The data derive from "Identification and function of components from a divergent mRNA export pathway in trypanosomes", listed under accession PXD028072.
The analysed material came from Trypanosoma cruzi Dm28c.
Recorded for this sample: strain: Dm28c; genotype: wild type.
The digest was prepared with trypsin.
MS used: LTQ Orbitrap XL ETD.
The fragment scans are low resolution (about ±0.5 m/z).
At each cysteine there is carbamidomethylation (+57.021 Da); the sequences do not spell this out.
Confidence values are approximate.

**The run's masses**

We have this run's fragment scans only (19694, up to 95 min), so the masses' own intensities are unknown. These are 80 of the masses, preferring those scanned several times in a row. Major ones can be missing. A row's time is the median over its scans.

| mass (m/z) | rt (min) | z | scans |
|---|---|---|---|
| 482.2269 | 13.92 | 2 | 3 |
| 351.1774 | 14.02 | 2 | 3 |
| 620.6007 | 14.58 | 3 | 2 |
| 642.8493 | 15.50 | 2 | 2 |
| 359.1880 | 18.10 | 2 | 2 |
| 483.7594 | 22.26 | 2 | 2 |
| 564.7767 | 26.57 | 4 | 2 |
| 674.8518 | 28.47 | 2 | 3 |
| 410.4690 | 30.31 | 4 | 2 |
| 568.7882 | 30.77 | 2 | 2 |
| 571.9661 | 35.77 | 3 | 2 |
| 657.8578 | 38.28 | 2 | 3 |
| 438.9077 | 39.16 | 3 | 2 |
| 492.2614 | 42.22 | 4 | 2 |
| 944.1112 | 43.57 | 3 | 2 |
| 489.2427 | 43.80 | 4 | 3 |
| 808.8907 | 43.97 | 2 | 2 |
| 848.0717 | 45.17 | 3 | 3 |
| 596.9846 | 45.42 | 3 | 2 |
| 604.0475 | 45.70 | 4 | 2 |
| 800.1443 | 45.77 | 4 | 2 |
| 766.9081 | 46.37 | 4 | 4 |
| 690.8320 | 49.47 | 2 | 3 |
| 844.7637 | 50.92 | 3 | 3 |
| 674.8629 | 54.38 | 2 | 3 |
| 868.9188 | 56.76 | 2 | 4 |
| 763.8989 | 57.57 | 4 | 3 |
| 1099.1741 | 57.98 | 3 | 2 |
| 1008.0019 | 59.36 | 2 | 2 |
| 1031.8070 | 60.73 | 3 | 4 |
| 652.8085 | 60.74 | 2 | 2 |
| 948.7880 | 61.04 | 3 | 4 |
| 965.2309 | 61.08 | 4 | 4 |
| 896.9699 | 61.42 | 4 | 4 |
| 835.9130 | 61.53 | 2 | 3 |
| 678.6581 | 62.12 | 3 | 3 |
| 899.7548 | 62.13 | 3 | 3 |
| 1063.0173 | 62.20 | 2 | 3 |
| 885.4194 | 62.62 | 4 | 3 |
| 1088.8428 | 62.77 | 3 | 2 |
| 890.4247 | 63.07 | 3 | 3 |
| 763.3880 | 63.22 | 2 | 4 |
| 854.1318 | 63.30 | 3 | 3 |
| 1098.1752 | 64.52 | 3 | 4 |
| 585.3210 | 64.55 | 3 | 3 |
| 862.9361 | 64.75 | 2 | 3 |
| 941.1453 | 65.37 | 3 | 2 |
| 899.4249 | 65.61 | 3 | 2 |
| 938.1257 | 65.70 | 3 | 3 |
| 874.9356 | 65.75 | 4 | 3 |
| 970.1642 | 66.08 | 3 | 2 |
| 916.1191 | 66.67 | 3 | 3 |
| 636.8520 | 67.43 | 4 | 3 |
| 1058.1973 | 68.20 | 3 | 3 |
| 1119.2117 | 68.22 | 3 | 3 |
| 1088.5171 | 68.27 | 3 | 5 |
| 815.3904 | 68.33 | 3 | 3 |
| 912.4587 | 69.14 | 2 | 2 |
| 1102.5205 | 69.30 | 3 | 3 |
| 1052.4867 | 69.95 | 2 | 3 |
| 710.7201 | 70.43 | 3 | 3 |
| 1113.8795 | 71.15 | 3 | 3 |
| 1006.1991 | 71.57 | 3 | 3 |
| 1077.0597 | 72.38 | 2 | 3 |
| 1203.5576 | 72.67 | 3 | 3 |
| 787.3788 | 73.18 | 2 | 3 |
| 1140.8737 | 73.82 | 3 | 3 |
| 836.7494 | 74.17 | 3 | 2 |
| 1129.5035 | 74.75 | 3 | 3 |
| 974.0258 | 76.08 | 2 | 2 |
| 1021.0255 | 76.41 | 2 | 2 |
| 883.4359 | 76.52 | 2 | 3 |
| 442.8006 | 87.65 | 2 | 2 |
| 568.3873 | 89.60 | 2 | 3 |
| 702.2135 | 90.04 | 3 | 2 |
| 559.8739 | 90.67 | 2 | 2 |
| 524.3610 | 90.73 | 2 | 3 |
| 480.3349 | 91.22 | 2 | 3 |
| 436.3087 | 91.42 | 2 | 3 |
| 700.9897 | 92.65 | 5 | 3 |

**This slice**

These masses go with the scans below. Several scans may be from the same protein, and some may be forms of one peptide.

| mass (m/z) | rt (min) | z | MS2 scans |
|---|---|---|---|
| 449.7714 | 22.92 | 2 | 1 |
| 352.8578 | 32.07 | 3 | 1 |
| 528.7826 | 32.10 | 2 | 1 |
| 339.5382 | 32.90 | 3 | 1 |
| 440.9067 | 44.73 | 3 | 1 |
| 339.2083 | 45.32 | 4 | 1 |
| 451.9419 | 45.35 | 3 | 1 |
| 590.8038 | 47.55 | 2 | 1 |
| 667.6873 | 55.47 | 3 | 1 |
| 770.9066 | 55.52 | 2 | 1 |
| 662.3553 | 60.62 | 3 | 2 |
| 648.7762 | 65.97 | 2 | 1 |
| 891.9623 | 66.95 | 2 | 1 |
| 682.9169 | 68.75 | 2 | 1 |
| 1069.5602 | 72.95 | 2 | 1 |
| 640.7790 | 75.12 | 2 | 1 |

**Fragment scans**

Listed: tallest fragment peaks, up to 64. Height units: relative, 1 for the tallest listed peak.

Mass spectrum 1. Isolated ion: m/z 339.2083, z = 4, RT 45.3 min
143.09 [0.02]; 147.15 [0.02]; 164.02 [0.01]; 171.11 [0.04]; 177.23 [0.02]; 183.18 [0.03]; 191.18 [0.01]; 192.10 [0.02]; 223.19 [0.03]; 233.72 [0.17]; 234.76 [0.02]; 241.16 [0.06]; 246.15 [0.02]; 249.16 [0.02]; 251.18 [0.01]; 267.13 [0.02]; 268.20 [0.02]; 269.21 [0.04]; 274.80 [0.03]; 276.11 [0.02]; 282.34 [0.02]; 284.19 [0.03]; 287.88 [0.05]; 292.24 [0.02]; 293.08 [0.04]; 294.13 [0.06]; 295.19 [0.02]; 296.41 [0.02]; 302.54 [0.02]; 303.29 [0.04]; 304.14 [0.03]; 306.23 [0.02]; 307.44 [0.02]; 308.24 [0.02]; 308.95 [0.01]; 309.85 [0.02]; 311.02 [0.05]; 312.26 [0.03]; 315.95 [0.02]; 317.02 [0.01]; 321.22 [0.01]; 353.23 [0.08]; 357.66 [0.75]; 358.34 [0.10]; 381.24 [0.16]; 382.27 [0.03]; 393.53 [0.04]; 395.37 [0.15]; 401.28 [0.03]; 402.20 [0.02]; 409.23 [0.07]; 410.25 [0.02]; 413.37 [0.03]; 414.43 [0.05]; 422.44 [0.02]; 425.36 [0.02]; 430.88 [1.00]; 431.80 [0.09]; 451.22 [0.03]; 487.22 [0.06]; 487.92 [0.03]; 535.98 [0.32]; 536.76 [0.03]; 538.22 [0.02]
Assigned peaks: 430.88: y7^2 | 535.98: y9^2 | 357.66: y9^3 | 395.37: y10^3 | 171.11: b2 | 284.19: b3 | 381.24: b4 | 353.23: a4 | 382.27: b4+i
Peptide: LGLPIGQHLHIR
Conf.: 0.99
From: NADH-cytochrome b5 reductase (C3747_37g78, A0A2V2X2B3)

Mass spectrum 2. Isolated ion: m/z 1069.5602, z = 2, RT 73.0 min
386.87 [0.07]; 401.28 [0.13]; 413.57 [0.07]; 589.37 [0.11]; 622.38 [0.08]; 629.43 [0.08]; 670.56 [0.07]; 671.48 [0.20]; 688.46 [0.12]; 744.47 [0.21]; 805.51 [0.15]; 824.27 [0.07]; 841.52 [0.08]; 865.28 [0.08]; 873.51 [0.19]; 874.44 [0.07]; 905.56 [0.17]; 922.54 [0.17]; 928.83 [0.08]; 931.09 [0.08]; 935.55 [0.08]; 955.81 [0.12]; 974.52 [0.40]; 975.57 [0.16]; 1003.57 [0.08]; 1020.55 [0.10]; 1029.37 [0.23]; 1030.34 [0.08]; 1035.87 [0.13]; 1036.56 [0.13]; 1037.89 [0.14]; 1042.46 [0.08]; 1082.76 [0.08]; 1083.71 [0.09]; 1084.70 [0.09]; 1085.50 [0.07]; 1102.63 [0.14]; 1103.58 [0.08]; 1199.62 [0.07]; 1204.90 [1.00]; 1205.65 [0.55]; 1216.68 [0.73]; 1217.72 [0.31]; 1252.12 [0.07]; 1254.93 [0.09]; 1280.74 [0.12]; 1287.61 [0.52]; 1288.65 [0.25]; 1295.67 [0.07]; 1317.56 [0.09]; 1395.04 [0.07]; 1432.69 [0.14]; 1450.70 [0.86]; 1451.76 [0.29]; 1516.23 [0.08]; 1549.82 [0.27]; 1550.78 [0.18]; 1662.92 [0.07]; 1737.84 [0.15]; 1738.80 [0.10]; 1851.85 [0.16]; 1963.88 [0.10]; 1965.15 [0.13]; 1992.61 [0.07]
Assigned peaks: 401.28: y3 | 629.43: y5 | 744.47: y6 | 873.51: y7 | 974.52: y8 | 1102.63: y9 | 1216.68: y10 | 1287.61: y11 | 1450.70: y12 | 1549.82: y13 | 1662.92: y14 | 589.37: b5 | 688.46: b6 | 922.54: b8 | 1036.56: b9 | 1737.84: b15 | 1199.62: y10-17 | 1432.69: y12-18 | 670.56: b6-18 | 671.48: b6-17 | 905.56: b8-17 | 874.44: y7+i | 975.57: y8+i | 1103.58: y9+i | 1217.72: y10+i | 1288.65: y11+i | 1451.76: y12+i | 1550.78: y13+i | 1738.80: b15+i
Peptide: TNIFLVYANQTEDDILLR
Conf.: 0.99
From: NADH-cytochrome b5 reductase (C3747_37g78, A0A2V2X2B3)

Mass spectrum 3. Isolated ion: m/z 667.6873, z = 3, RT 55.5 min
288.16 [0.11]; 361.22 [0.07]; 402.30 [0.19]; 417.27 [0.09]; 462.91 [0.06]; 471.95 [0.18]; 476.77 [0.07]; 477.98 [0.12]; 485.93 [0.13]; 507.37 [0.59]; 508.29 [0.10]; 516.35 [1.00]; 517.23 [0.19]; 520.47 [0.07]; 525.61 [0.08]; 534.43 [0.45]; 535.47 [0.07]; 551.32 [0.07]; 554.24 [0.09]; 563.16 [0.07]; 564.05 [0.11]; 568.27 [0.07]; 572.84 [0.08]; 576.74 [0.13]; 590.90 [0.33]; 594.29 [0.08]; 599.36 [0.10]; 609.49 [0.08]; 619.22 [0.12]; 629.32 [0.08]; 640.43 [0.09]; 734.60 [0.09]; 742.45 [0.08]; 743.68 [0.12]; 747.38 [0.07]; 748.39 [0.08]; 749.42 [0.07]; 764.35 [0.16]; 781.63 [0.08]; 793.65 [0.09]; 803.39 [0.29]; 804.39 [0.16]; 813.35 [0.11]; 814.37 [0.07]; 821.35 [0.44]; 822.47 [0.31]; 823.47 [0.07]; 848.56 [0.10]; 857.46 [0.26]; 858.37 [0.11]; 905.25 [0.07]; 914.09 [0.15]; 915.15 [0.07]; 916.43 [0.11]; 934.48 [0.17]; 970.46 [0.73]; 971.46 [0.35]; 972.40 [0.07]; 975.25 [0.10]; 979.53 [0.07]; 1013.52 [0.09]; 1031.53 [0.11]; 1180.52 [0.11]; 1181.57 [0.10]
Assigned peaks: 288.16: y2 | 417.27: y3 | 764.35: y6 | 821.35: y7 | 934.48: y8 | 1031.53: y9 | 572.84: y10^2 | 742.45: b6 | 970.46: b8 | 485.93: b8^2 | 534.43: b9^2 | 1180.52: b10 | 590.90: b10^2 | 619.22: b11^2 | 743.68: b13^2 | 914.09: b16^2 | 747.38: y6-17 | 803.39: y7-18 | 916.43: y8-18 | 1013.52: y9-18 | 507.37: y9-18^2 | 476.77: b8-18^2 | 848.56: b15-18^2 | 551.32: a5 | 516.35: y4 or y9^2 | 857.46: b7 or b15^2 | 971.46: b8+i | 1181.57: b10+i
Peptide: LSQHLYDLPLGTM[Oxidation]VEIR
Conf.: 0.99
From: NADH-cytochrome b5 reductase (C3747_37g78, A0A2V2X2B3)

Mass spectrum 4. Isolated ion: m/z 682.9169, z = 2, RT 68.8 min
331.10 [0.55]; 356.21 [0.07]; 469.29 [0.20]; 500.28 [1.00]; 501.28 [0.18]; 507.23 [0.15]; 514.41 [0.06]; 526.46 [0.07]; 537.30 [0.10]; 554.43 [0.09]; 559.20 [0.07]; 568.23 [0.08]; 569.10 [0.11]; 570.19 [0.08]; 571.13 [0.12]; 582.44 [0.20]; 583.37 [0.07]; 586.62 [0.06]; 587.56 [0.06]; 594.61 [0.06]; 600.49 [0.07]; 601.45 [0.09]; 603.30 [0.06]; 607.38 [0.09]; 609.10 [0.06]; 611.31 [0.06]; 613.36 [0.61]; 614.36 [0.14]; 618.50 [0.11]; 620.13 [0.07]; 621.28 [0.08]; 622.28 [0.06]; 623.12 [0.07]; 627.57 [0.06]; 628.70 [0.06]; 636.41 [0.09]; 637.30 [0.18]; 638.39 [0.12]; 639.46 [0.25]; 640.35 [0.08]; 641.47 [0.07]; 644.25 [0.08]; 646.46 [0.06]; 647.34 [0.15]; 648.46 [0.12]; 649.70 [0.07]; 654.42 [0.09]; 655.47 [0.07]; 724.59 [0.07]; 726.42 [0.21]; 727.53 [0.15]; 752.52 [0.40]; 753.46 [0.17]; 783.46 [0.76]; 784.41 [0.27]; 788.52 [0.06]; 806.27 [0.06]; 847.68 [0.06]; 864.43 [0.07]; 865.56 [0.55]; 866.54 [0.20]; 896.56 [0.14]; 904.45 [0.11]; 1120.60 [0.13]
Assigned peaks: 500.28: y4 | 613.36: y5 | 726.42: y6 | 783.46: y7 | 896.56: y8 | 356.21: b3 | 469.29: b4 | 582.44: b5 | 639.46: b6 | 752.52: b7 | 865.56: b8 | 847.68: b8-18 | 554.43: a5 | 724.59: a7 | 501.28: y4+i | 583.37: b5+i | 614.36: y5+i | 640.35: b6+i | 753.46: b7+i | 784.41: y7+i | 866.54: b8+i
Peptide: LLELLGILPNNR
Conf.: 0.99
From: HECT domain-containing protein (TCDM_08494, V5B7P2)

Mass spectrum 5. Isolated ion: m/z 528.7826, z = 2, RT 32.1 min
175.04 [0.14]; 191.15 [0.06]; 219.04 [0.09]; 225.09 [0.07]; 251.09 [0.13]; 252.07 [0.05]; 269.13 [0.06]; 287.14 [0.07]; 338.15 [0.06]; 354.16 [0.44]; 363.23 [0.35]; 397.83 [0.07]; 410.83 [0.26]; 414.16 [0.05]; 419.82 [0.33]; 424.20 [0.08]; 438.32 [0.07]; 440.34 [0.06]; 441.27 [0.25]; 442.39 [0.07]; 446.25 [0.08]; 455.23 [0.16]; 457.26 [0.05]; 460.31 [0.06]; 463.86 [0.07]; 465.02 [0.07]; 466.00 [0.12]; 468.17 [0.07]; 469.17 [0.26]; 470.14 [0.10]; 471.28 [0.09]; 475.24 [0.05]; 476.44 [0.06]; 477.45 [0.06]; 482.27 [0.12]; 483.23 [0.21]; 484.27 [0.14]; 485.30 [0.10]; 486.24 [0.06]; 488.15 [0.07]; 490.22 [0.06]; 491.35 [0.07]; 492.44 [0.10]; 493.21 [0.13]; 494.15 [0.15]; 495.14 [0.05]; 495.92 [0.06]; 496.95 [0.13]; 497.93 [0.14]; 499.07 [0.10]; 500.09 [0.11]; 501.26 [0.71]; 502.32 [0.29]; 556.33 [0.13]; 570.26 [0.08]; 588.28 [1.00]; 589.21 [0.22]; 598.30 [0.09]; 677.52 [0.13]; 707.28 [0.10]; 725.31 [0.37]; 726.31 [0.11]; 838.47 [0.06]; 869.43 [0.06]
Assigned peaks: 175.04: y1 | 501.26: y4 | 251.09: y4^2 | 588.28: y5 | 725.31: y6 | 363.23: y6^2 | 838.47: y7 | 419.82: y7^2 | 455.23: y8^2 | 219.04: b2 | 469.17: b4 | 556.33: b5 | 483.23: y4-18 | 570.26: y5-18 | 707.28: y6-18 | 354.16: y6-18^2 | 191.15: a2 | 470.14: b4+i | 502.32: y4+i | 589.21: y5+i | 726.31: y6+i
Peptide: FALHSPTQR
Conf.: 0.99
From: NADH-cytochrome b5 reductase (C3747_37g78, A0A2V2X2B3)

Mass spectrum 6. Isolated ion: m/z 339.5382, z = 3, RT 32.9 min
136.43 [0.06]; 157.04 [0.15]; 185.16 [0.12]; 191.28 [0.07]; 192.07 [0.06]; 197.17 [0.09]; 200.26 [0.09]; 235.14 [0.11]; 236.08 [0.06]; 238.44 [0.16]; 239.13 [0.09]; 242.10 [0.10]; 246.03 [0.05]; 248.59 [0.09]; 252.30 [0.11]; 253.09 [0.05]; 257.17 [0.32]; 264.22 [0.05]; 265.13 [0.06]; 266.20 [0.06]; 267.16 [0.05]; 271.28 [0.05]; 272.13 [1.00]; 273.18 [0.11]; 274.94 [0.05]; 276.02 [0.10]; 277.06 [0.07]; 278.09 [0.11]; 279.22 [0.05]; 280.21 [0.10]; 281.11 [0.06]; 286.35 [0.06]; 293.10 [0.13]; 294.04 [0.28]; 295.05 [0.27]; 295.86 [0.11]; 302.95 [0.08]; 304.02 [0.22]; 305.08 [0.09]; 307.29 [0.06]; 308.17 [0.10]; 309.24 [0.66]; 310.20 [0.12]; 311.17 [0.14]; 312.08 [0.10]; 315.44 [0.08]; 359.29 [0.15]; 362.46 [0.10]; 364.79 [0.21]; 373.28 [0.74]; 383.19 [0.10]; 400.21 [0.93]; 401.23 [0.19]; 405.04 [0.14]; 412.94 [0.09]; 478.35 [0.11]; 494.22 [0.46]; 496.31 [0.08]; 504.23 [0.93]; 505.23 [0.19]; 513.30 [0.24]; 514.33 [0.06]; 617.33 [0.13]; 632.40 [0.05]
Assigned peaks: 272.13: y2 | 400.21: y3 | 513.30: y4 | 257.17: y4^2 | 308.17: b3 | 504.23: b5 | 617.33: b6 | 309.24: b6^2 | 373.28: b7^2 | 157.04: y1-18 | 383.19: y3-17 | 405.04: y7^2 or b4 | 401.23: y3+i | 505.23: b5+i | 514.33: y4+i
Peptide: AHVPVLQPR
Conf.: 0.99
From: NADH-cytochrome b5 reductase (C3747_37g78, A0A2V2X2B3)

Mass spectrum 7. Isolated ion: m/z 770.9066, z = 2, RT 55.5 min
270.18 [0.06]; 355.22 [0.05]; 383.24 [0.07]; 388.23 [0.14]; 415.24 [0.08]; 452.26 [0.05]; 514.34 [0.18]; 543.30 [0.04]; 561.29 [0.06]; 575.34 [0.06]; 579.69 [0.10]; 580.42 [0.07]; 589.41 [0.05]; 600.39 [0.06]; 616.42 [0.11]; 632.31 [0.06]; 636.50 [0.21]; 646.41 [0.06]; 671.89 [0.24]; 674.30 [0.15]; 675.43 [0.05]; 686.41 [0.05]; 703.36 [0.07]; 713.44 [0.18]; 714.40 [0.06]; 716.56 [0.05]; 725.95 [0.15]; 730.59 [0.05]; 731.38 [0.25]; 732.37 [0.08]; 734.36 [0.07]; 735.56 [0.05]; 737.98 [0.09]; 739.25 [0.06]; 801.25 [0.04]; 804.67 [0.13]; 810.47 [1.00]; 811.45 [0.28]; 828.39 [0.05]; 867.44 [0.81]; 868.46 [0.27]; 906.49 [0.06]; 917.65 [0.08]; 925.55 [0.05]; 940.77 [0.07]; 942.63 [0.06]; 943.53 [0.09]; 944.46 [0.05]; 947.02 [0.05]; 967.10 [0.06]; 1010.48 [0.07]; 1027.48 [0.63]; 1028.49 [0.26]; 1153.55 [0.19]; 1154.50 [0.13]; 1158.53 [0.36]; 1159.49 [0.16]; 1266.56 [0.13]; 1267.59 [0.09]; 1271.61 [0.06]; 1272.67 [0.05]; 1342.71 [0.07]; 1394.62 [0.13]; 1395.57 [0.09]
Assigned peaks: 388.23: y3 | 616.42: y5 | 713.44: y6 | 810.47: y7 | 867.44: y8 | 1027.48: y9 | 1158.53: y10 | 579.69: y10^2 | 1271.61: y11 | 636.50: y11^2 | 1342.71: y12 | 671.89: y12^2 | 270.18: b3 | 383.24: b4 | 514.34: b5 | 674.30: b6 | 731.38: b7 | 828.39: b8 | 925.55: b9 | 1153.55: b11 | 1266.56: b12 | 1394.62: b13 | 1010.48: y9-17 | 355.22: a4 | 646.41: a6 | 703.36: a7 | 675.43: b6+i | 714.40: y6+i | 732.37: b7+i | 811.45: y7+i | 868.46: y8+i | 1028.49: y9+i | 1154.50: b11+i | 1159.49: y10+i | 1267.59: b12+i | 1272.67: y11+i | 1395.57: b13+i
Peptide: VVALMCGPPPMLQK
Conf.: 0.99
From: NADH-cytochrome b5 reductase (C3747_37g78, A0A2V2X2B3)

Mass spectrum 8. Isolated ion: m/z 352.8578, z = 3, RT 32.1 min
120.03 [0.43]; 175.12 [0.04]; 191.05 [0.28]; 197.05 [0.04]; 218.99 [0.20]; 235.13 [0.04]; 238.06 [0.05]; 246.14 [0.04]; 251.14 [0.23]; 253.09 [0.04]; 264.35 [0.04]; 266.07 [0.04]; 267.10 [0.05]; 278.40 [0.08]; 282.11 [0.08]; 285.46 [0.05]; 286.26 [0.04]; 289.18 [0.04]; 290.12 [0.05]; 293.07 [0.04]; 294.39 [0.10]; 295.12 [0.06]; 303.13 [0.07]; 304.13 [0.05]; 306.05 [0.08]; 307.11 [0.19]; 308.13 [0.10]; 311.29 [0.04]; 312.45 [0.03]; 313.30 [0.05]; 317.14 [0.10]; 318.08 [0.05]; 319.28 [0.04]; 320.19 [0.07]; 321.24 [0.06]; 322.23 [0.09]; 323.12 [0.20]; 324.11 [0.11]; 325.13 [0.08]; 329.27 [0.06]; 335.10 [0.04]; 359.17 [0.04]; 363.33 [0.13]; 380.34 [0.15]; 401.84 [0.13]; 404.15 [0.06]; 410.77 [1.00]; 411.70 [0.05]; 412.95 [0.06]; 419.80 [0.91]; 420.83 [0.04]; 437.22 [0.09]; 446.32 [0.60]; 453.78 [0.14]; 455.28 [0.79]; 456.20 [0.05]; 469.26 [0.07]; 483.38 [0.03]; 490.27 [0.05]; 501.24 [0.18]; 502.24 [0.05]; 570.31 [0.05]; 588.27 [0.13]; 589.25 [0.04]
Same neutral mass as scan 5, in a different charge state and at about the same time. The peaks in common include scan 5's b4, y1, y4, y4^2, y5, y6^2, y7^2 and y8^2.
Assigned peaks: 175.12: y1 | 303.13: y2 | 404.15: y3 | 501.24: y4 | 251.14: y4^2 | 588.27: y5 | 363.33: y6^2 | 419.80: y7^2 | 455.28: y8^2 | 218.99: b2 | 469.26: b4 | 410.77: y7-18^2 | 446.32: y8-18^2 | 191.05: a2 | 120.03: imm. F | 502.24: y4+i | 589.25: y5+i
Peptide: FALHSPTQR
Conf.: 0.99
From: NADH-cytochrome b5 reductase (C3747_37g78, A0A2V2X2B3)

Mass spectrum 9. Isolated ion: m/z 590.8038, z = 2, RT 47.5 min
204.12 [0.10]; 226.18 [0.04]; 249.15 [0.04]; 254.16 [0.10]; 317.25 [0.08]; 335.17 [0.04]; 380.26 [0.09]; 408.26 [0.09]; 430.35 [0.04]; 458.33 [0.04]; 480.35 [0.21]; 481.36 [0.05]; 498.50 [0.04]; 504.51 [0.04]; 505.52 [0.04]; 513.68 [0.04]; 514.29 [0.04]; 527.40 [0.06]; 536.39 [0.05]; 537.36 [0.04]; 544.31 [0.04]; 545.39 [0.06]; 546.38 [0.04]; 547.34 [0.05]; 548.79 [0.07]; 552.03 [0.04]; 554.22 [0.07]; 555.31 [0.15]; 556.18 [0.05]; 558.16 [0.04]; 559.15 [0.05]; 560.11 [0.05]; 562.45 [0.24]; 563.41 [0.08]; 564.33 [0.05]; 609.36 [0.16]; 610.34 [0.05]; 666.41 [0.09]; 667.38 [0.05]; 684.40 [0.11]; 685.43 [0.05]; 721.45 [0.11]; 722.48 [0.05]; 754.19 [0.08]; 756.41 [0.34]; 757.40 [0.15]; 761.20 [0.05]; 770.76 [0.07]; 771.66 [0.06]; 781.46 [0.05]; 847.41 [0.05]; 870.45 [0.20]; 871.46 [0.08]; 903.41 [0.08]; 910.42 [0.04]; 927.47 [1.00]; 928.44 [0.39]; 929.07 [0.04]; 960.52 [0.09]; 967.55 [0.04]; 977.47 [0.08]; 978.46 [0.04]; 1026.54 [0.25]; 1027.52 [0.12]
Assigned peaks: 204.12: y2 | 317.25: y3 | 480.35: y4 | 609.36: y5 | 756.41: y6 | 870.45: y7 | 927.47: y8 | 1026.54: y9 | 562.45: y10^2 | 254.16: b3 | 977.47: b9 | 910.42: y8-17 | 408.26: b5-17 | 554.22: b6-18 | 555.31: b6-17 | 684.40: b7-17 | 847.41: b8-17 | 960.52: b9-17 | 226.18: a3 | 544.31: a6 | 481.36: y4+i | 556.18: b6-17+i | 610.34: y5+i | 685.43: b7-17+i | 757.40: y6+i | 871.46: y7+i | 928.44: y8+i | 978.46: b9+i | 1027.52: y9+i
Peptide: GPVGNFEYLGK
Conf.: 0.99
From: NADH-cytochrome b5 reductase (C3747_37g78, A0A2V2X2B3)

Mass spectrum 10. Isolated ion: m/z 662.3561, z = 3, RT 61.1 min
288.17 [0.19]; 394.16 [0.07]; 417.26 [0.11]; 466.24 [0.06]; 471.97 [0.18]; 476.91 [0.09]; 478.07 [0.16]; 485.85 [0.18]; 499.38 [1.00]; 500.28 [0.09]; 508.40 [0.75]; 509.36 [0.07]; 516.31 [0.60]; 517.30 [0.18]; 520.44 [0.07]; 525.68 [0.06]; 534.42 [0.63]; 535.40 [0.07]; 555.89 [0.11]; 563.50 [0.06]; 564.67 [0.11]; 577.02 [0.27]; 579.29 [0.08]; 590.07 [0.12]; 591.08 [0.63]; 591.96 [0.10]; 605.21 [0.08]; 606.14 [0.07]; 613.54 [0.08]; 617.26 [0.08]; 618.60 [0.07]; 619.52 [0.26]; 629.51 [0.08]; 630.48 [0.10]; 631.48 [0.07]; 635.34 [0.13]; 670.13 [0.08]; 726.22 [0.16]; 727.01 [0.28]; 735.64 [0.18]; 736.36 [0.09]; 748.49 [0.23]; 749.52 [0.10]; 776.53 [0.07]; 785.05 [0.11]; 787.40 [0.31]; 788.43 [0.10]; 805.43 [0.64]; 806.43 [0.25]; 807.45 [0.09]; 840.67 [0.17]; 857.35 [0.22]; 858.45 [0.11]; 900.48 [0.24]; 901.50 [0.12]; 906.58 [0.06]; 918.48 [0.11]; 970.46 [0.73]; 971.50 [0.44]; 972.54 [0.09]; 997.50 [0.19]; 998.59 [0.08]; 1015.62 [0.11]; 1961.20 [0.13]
Relative to scan 3, the neutral mass is about 15.99 Da lighter. Recurring here: scan 3's b8, b8^2, b9^2, b10^2, b11^2, y2 and y3. Moved by the same mass, divided by the ion's charge: that scan's b13^2 to 735.64, y6 to 748.49, y7 to 805.43, y8 to 918.48, y9 to 1015.62.
Assigned peaks: 288.17: y2 | 417.26: y3 | 516.31: y4 | 748.49: y6 | 805.43: y7 | 918.48: y8 | 1015.62: y9 | 508.40: y9^2 | 564.67: y10^2 | 466.24: b4 | 579.29: b5 | 857.35: b7 | 970.46: b8 | 485.85: b8^2 | 534.42: b9^2 | 591.08: b10^2 | 619.52: b11^2 | 670.13: b12^2 | 735.64: b13^2 | 785.05: b14^2 | 787.40: y7-18 | 900.48: y8-18 | 997.50: y9-18 | 499.38: y9-18^2 | 555.89: y10-18^2 | 613.54: y11-18^2 | 476.91: b8-18^2 | 840.67: b15-18^2 | 517.30: y4+i | 749.52: y6+i | 788.43: y7-18+i | 806.43: y7+i | 858.45: b7+i | 901.50: y8-18+i | 971.50: b8+i | 998.59: y9-18+i
Peptide: LSQHLYDLPLGTMVEIR
Conf.: 0.99
From: NADH-cytochrome b5 reductase (C3747_37g78, A0A2V2X2B3)

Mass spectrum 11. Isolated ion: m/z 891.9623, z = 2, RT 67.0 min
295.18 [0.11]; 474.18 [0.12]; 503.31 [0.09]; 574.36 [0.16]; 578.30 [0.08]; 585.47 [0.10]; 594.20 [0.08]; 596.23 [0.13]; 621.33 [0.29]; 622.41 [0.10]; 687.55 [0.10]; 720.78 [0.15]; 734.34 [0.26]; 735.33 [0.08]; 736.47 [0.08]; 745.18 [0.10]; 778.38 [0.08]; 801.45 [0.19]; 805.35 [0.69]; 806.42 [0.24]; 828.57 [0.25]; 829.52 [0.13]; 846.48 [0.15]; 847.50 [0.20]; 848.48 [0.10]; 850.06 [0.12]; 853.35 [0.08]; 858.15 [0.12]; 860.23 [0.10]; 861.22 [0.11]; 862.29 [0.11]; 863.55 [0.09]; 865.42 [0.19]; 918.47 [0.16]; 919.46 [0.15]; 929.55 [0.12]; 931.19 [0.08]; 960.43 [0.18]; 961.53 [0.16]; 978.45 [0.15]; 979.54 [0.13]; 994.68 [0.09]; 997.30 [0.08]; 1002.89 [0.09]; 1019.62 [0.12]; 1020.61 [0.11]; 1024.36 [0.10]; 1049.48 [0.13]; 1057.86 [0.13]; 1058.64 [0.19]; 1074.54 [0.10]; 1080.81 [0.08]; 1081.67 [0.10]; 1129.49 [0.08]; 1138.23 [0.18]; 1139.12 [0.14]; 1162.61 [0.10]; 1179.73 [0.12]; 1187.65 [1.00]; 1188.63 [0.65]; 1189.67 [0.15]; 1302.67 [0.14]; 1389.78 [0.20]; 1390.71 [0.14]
Assigned peaks: 474.18: y4 | 621.33: y5 | 734.34: y6 | 805.35: y7 | 918.47: y8 | 1019.62: y9 | 1187.65: y11 | 1302.67: y12 | 1389.78: y13 | 295.18: b2 | 596.23: b5 | 865.42: b8 | 978.45: b9 | 1049.48: b10 | 1162.61: b11 | 578.30: b5-18 | 960.43: b9-18 | 622.41: y5+i | 735.33: y6+i | 806.42: y7+i | 1188.63: y11+i | 1390.71: y13+i
Peptide: FFVSDPATIALFQGNR
Conf.: 0.99
From: Present in the outer mitochondrial membrane proteome 13 (TCDM_01633, V5DQE7)

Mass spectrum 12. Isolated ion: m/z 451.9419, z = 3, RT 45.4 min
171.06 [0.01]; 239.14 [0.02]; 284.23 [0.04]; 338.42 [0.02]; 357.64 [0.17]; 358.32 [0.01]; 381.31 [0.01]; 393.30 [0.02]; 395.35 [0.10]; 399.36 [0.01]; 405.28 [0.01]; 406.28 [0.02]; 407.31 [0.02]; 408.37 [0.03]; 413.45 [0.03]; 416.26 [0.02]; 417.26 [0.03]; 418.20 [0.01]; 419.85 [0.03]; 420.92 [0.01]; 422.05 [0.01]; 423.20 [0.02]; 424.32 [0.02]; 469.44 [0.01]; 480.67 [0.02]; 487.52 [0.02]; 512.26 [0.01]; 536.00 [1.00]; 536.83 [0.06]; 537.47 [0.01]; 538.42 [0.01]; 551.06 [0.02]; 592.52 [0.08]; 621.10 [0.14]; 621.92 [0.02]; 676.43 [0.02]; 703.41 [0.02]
Same neutral mass as scan 1, at another charge and at about the same time. Recurring here: that scan's b3, y9^2, y9^3 and y10^3.
Assigned peaks: 536.00: y9^2 | 357.64: y9^3 | 592.52: y10^2 | 395.35: y10^3 | 621.10: y11^2 | 284.23: b3 | 408.37: y3-17
Peptide: LGLPIGQHLHIR
Conf.: 0.99
From: NADH-cytochrome b5 reductase (C3747_37g78, A0A2V2X2B3)

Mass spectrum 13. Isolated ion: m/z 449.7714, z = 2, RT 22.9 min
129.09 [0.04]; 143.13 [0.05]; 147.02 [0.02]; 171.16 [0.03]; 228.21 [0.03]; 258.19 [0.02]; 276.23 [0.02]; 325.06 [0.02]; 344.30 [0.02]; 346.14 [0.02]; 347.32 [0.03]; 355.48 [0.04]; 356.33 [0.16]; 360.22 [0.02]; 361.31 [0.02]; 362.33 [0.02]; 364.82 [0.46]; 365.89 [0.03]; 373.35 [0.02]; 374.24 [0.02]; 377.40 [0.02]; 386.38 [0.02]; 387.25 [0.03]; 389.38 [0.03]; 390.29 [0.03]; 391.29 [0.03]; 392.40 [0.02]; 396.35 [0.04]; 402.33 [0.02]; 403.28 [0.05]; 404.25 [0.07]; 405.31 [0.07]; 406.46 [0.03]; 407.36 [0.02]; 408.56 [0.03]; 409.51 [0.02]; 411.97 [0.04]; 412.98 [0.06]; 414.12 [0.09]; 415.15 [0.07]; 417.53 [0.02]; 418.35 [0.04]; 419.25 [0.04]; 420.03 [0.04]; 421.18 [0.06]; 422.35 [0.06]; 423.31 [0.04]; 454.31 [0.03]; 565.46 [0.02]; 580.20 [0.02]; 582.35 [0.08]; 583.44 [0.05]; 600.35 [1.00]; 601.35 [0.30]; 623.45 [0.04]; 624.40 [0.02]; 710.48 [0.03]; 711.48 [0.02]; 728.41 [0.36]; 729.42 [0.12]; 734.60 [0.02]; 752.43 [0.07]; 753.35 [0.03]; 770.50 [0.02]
Assigned peaks: 276.23: y2 | 389.38: y3 | 600.35: y5 | 728.41: y6 | 364.82: y6^2 | 414.12: y7^2 | 171.16: b2 | 396.35: b4 | 623.45: b6 | 752.43: b7 | 129.09: y1-18 | 258.19: y2-18 | 582.35: y5-18 | 710.48: y6-18 | 143.13: a2 | 601.35: y5+i | 624.40: b6+i | 729.42: y6+i | 753.35: b7+i
Peptide: AVKPNLEK
Conf.: 0.99
From: NADH-cytochrome b5 reductase (C3747_37g78, A0A2V2X2B3)

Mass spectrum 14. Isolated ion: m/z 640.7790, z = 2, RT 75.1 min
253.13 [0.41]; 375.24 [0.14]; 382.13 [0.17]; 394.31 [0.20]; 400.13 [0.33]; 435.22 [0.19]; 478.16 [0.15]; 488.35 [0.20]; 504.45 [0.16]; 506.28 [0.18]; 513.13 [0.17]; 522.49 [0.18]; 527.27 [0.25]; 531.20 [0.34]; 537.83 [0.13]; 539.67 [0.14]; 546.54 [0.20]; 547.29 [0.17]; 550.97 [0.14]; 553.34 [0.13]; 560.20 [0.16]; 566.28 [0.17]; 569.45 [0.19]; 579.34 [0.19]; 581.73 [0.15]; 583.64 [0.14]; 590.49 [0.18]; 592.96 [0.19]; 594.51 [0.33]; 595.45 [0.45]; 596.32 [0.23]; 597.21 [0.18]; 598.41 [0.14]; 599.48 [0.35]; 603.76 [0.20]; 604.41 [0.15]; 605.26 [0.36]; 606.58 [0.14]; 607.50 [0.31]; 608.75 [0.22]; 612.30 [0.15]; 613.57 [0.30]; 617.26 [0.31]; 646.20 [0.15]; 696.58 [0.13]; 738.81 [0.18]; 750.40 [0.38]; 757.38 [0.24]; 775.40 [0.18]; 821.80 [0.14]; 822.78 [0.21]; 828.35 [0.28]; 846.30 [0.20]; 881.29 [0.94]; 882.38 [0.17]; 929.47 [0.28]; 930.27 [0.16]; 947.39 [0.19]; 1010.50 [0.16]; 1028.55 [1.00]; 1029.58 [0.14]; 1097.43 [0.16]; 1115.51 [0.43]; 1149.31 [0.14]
Assigned peaks: 253.13: y2 | 400.13: y3 | 531.20: y4 | 646.20: y5 | 775.40: y6 | 846.30: y7 | 947.39: y8 | 435.22: b4 | 506.28: b5 | 750.40: b7 | 881.29: b8 | 1028.55: b9 | 1115.51: b10 | 382.13: y3-18 | 828.35: y7-18 | 488.35: b5-18 | 617.26: b6-18 | 1010.50: b9-18 | 1097.43: b10-18 | 882.38: b8+i | 1029.58: b9+i
Peptide: LGYTAEDMFSF
Conf.: 0.99
From: NADH-cytochrome b5 reductase (C3747_37g78, A0A2V2X2B3)

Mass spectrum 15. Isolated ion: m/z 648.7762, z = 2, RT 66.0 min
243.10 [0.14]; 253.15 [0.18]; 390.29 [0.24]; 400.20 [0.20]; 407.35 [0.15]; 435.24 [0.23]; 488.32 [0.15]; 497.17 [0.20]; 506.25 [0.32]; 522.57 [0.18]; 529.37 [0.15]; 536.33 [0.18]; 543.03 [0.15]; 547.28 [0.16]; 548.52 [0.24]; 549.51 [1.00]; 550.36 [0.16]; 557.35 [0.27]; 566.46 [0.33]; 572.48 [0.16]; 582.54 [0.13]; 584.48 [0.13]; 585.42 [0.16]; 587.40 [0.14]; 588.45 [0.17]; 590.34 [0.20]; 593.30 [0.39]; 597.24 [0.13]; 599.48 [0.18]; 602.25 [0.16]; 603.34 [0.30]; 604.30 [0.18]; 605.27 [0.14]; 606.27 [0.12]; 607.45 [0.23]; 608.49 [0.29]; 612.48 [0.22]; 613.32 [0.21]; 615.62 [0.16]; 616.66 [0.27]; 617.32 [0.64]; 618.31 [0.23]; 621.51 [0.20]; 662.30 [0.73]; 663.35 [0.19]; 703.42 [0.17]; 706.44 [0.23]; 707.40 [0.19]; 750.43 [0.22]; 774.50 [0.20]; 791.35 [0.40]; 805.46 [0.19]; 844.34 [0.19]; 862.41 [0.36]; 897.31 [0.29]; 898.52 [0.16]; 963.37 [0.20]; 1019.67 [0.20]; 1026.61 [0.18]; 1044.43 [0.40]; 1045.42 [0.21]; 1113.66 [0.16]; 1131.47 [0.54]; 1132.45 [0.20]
Compared with scan 14, this peptide measures about 15.99 Da heavier. Shared peaks include that scan's b4, b5, b7, y2 and y3. Moved by the same mass: scan 14's b8 to 897.31, b9 to 1044.43, b10 to 1131.47, y4 to 547.28, y5 to 662.30.
Assigned peaks: 253.15: y2 | 400.20: y3 | 547.28: y4 | 662.30: y5 | 791.35: y6 | 862.41: y7 | 963.37: y8 | 435.24: b4 | 506.25: b5 | 750.43: b7 | 897.31: b8 | 1044.43: b9 | 1131.47: b10 | 844.34: y7-18 | 488.32: b5-18 | 617.32: b6-18 | 618.31: b6-18+i | 663.35: y5+i | 1045.42: b9+i | 1132.45: b10+i
Peptide: LGYTAEDM[Oxidation]FSF
Conf.: 0.99
From: NADH-cytochrome b5 reductase (C3747_37g78, A0A2V2X2B3)

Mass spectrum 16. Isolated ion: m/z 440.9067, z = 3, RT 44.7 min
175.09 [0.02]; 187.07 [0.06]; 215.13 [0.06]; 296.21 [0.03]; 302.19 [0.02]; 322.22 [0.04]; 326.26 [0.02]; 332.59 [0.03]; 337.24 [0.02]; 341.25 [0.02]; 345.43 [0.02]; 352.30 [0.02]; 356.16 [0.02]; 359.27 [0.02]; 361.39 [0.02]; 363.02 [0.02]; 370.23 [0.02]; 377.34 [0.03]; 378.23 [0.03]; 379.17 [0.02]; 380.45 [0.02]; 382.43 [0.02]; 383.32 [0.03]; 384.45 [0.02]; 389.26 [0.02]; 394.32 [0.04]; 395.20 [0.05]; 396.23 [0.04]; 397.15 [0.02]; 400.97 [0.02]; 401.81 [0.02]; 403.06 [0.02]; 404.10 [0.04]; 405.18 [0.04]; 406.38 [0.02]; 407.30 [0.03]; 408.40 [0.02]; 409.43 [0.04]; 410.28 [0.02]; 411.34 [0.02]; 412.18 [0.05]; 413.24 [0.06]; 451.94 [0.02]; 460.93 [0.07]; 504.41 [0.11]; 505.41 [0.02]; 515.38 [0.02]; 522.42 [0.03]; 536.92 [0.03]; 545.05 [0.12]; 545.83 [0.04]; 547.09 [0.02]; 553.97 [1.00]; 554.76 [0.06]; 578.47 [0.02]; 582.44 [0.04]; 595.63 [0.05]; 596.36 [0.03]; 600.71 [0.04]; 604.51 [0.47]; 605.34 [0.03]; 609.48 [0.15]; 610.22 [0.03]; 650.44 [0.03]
Assigned peaks: 175.09: y1 | 322.22: y2 | 582.44: y4 | 504.41: y8^2 | 553.97: y9^2 | 604.51: y10^2 | 215.13: b2 | 545.05: y9-18^2
Peptide: ITVSHNSFIFR
Conf.: 0.99
From: NADH-cytochrome b5 reductase (C3747_37g78, A0A2V2X2B3)

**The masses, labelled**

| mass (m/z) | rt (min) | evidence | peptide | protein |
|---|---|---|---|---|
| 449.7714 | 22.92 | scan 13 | AVKPNLEK | NADH-cytochrome b5 reductase (A0A2V2X2B3) |
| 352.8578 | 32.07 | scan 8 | FALHSPTQR | NADH-cytochrome b5 reductase (A0A2V2X2B3) |
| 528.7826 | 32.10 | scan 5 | FALHSPTQR | NADH-cytochrome b5 reductase (A0A2V2X2B3) |
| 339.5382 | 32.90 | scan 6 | AHVPVLQPR | NADH-cytochrome b5 reductase (A0A2V2X2B3) |
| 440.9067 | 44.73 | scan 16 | ITVSHNSFIFR | NADH-cytochrome b5 reductase (A0A2V2X2B3) |
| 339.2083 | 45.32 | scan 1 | LGLPIGQHLHIR | NADH-cytochrome b5 reductase (A0A2V2X2B3) |
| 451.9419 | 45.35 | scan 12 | LGLPIGQHLHIR | NADH-cytochrome b5 reductase (A0A2V2X2B3) |
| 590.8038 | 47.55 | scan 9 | GPVGNFEYLGK | NADH-cytochrome b5 reductase (A0A2V2X2B3) |
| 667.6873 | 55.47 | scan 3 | LSQHLYDLPLGTM[Oxidation]VEIR | NADH-cytochrome b5 reductase (A0A2V2X2B3) |
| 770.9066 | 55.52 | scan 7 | VVALMCGPPPMLQK | NADH-cytochrome b5 reductase (A0A2V2X2B3) |
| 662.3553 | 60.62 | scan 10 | LSQHLYDLPLGTMVEIR | NADH-cytochrome b5 reductase (A0A2V2X2B3) |
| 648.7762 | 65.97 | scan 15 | LGYTAEDM[Oxidation]FSF | NADH-cytochrome b5 reductase (A0A2V2X2B3) |
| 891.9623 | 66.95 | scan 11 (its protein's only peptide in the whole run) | FFVSDPATIALFQGNR | Present in the outer mitochondrial membrane proteome 13 (V5DQE7) (rests on one peptide) |
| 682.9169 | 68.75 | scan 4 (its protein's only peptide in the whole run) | LLELLGILPNNR | HECT domain-containing protein (V5B7P2) (rests on one peptide) |
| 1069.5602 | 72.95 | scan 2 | TNIFLVYANQTEDDILLR | NADH-cytochrome b5 reductase (A0A2V2X2B3) |
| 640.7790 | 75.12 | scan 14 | LGYTAEDMFSF | NADH-cytochrome b5 reductase (A0A2V2X2B3) |

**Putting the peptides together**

- Scans 1, 2, 3, 5, 6, 7, 8, 9, 10, 12, 13, 14, 15 and 16: 10 peptides of NADH-cytochrome b5 reductase (C3747_37g78, A0A2V2X2B3). These scans cover residues 47-78, 128-155, 202-219, 259-267 and 274-306 of its 306 residues.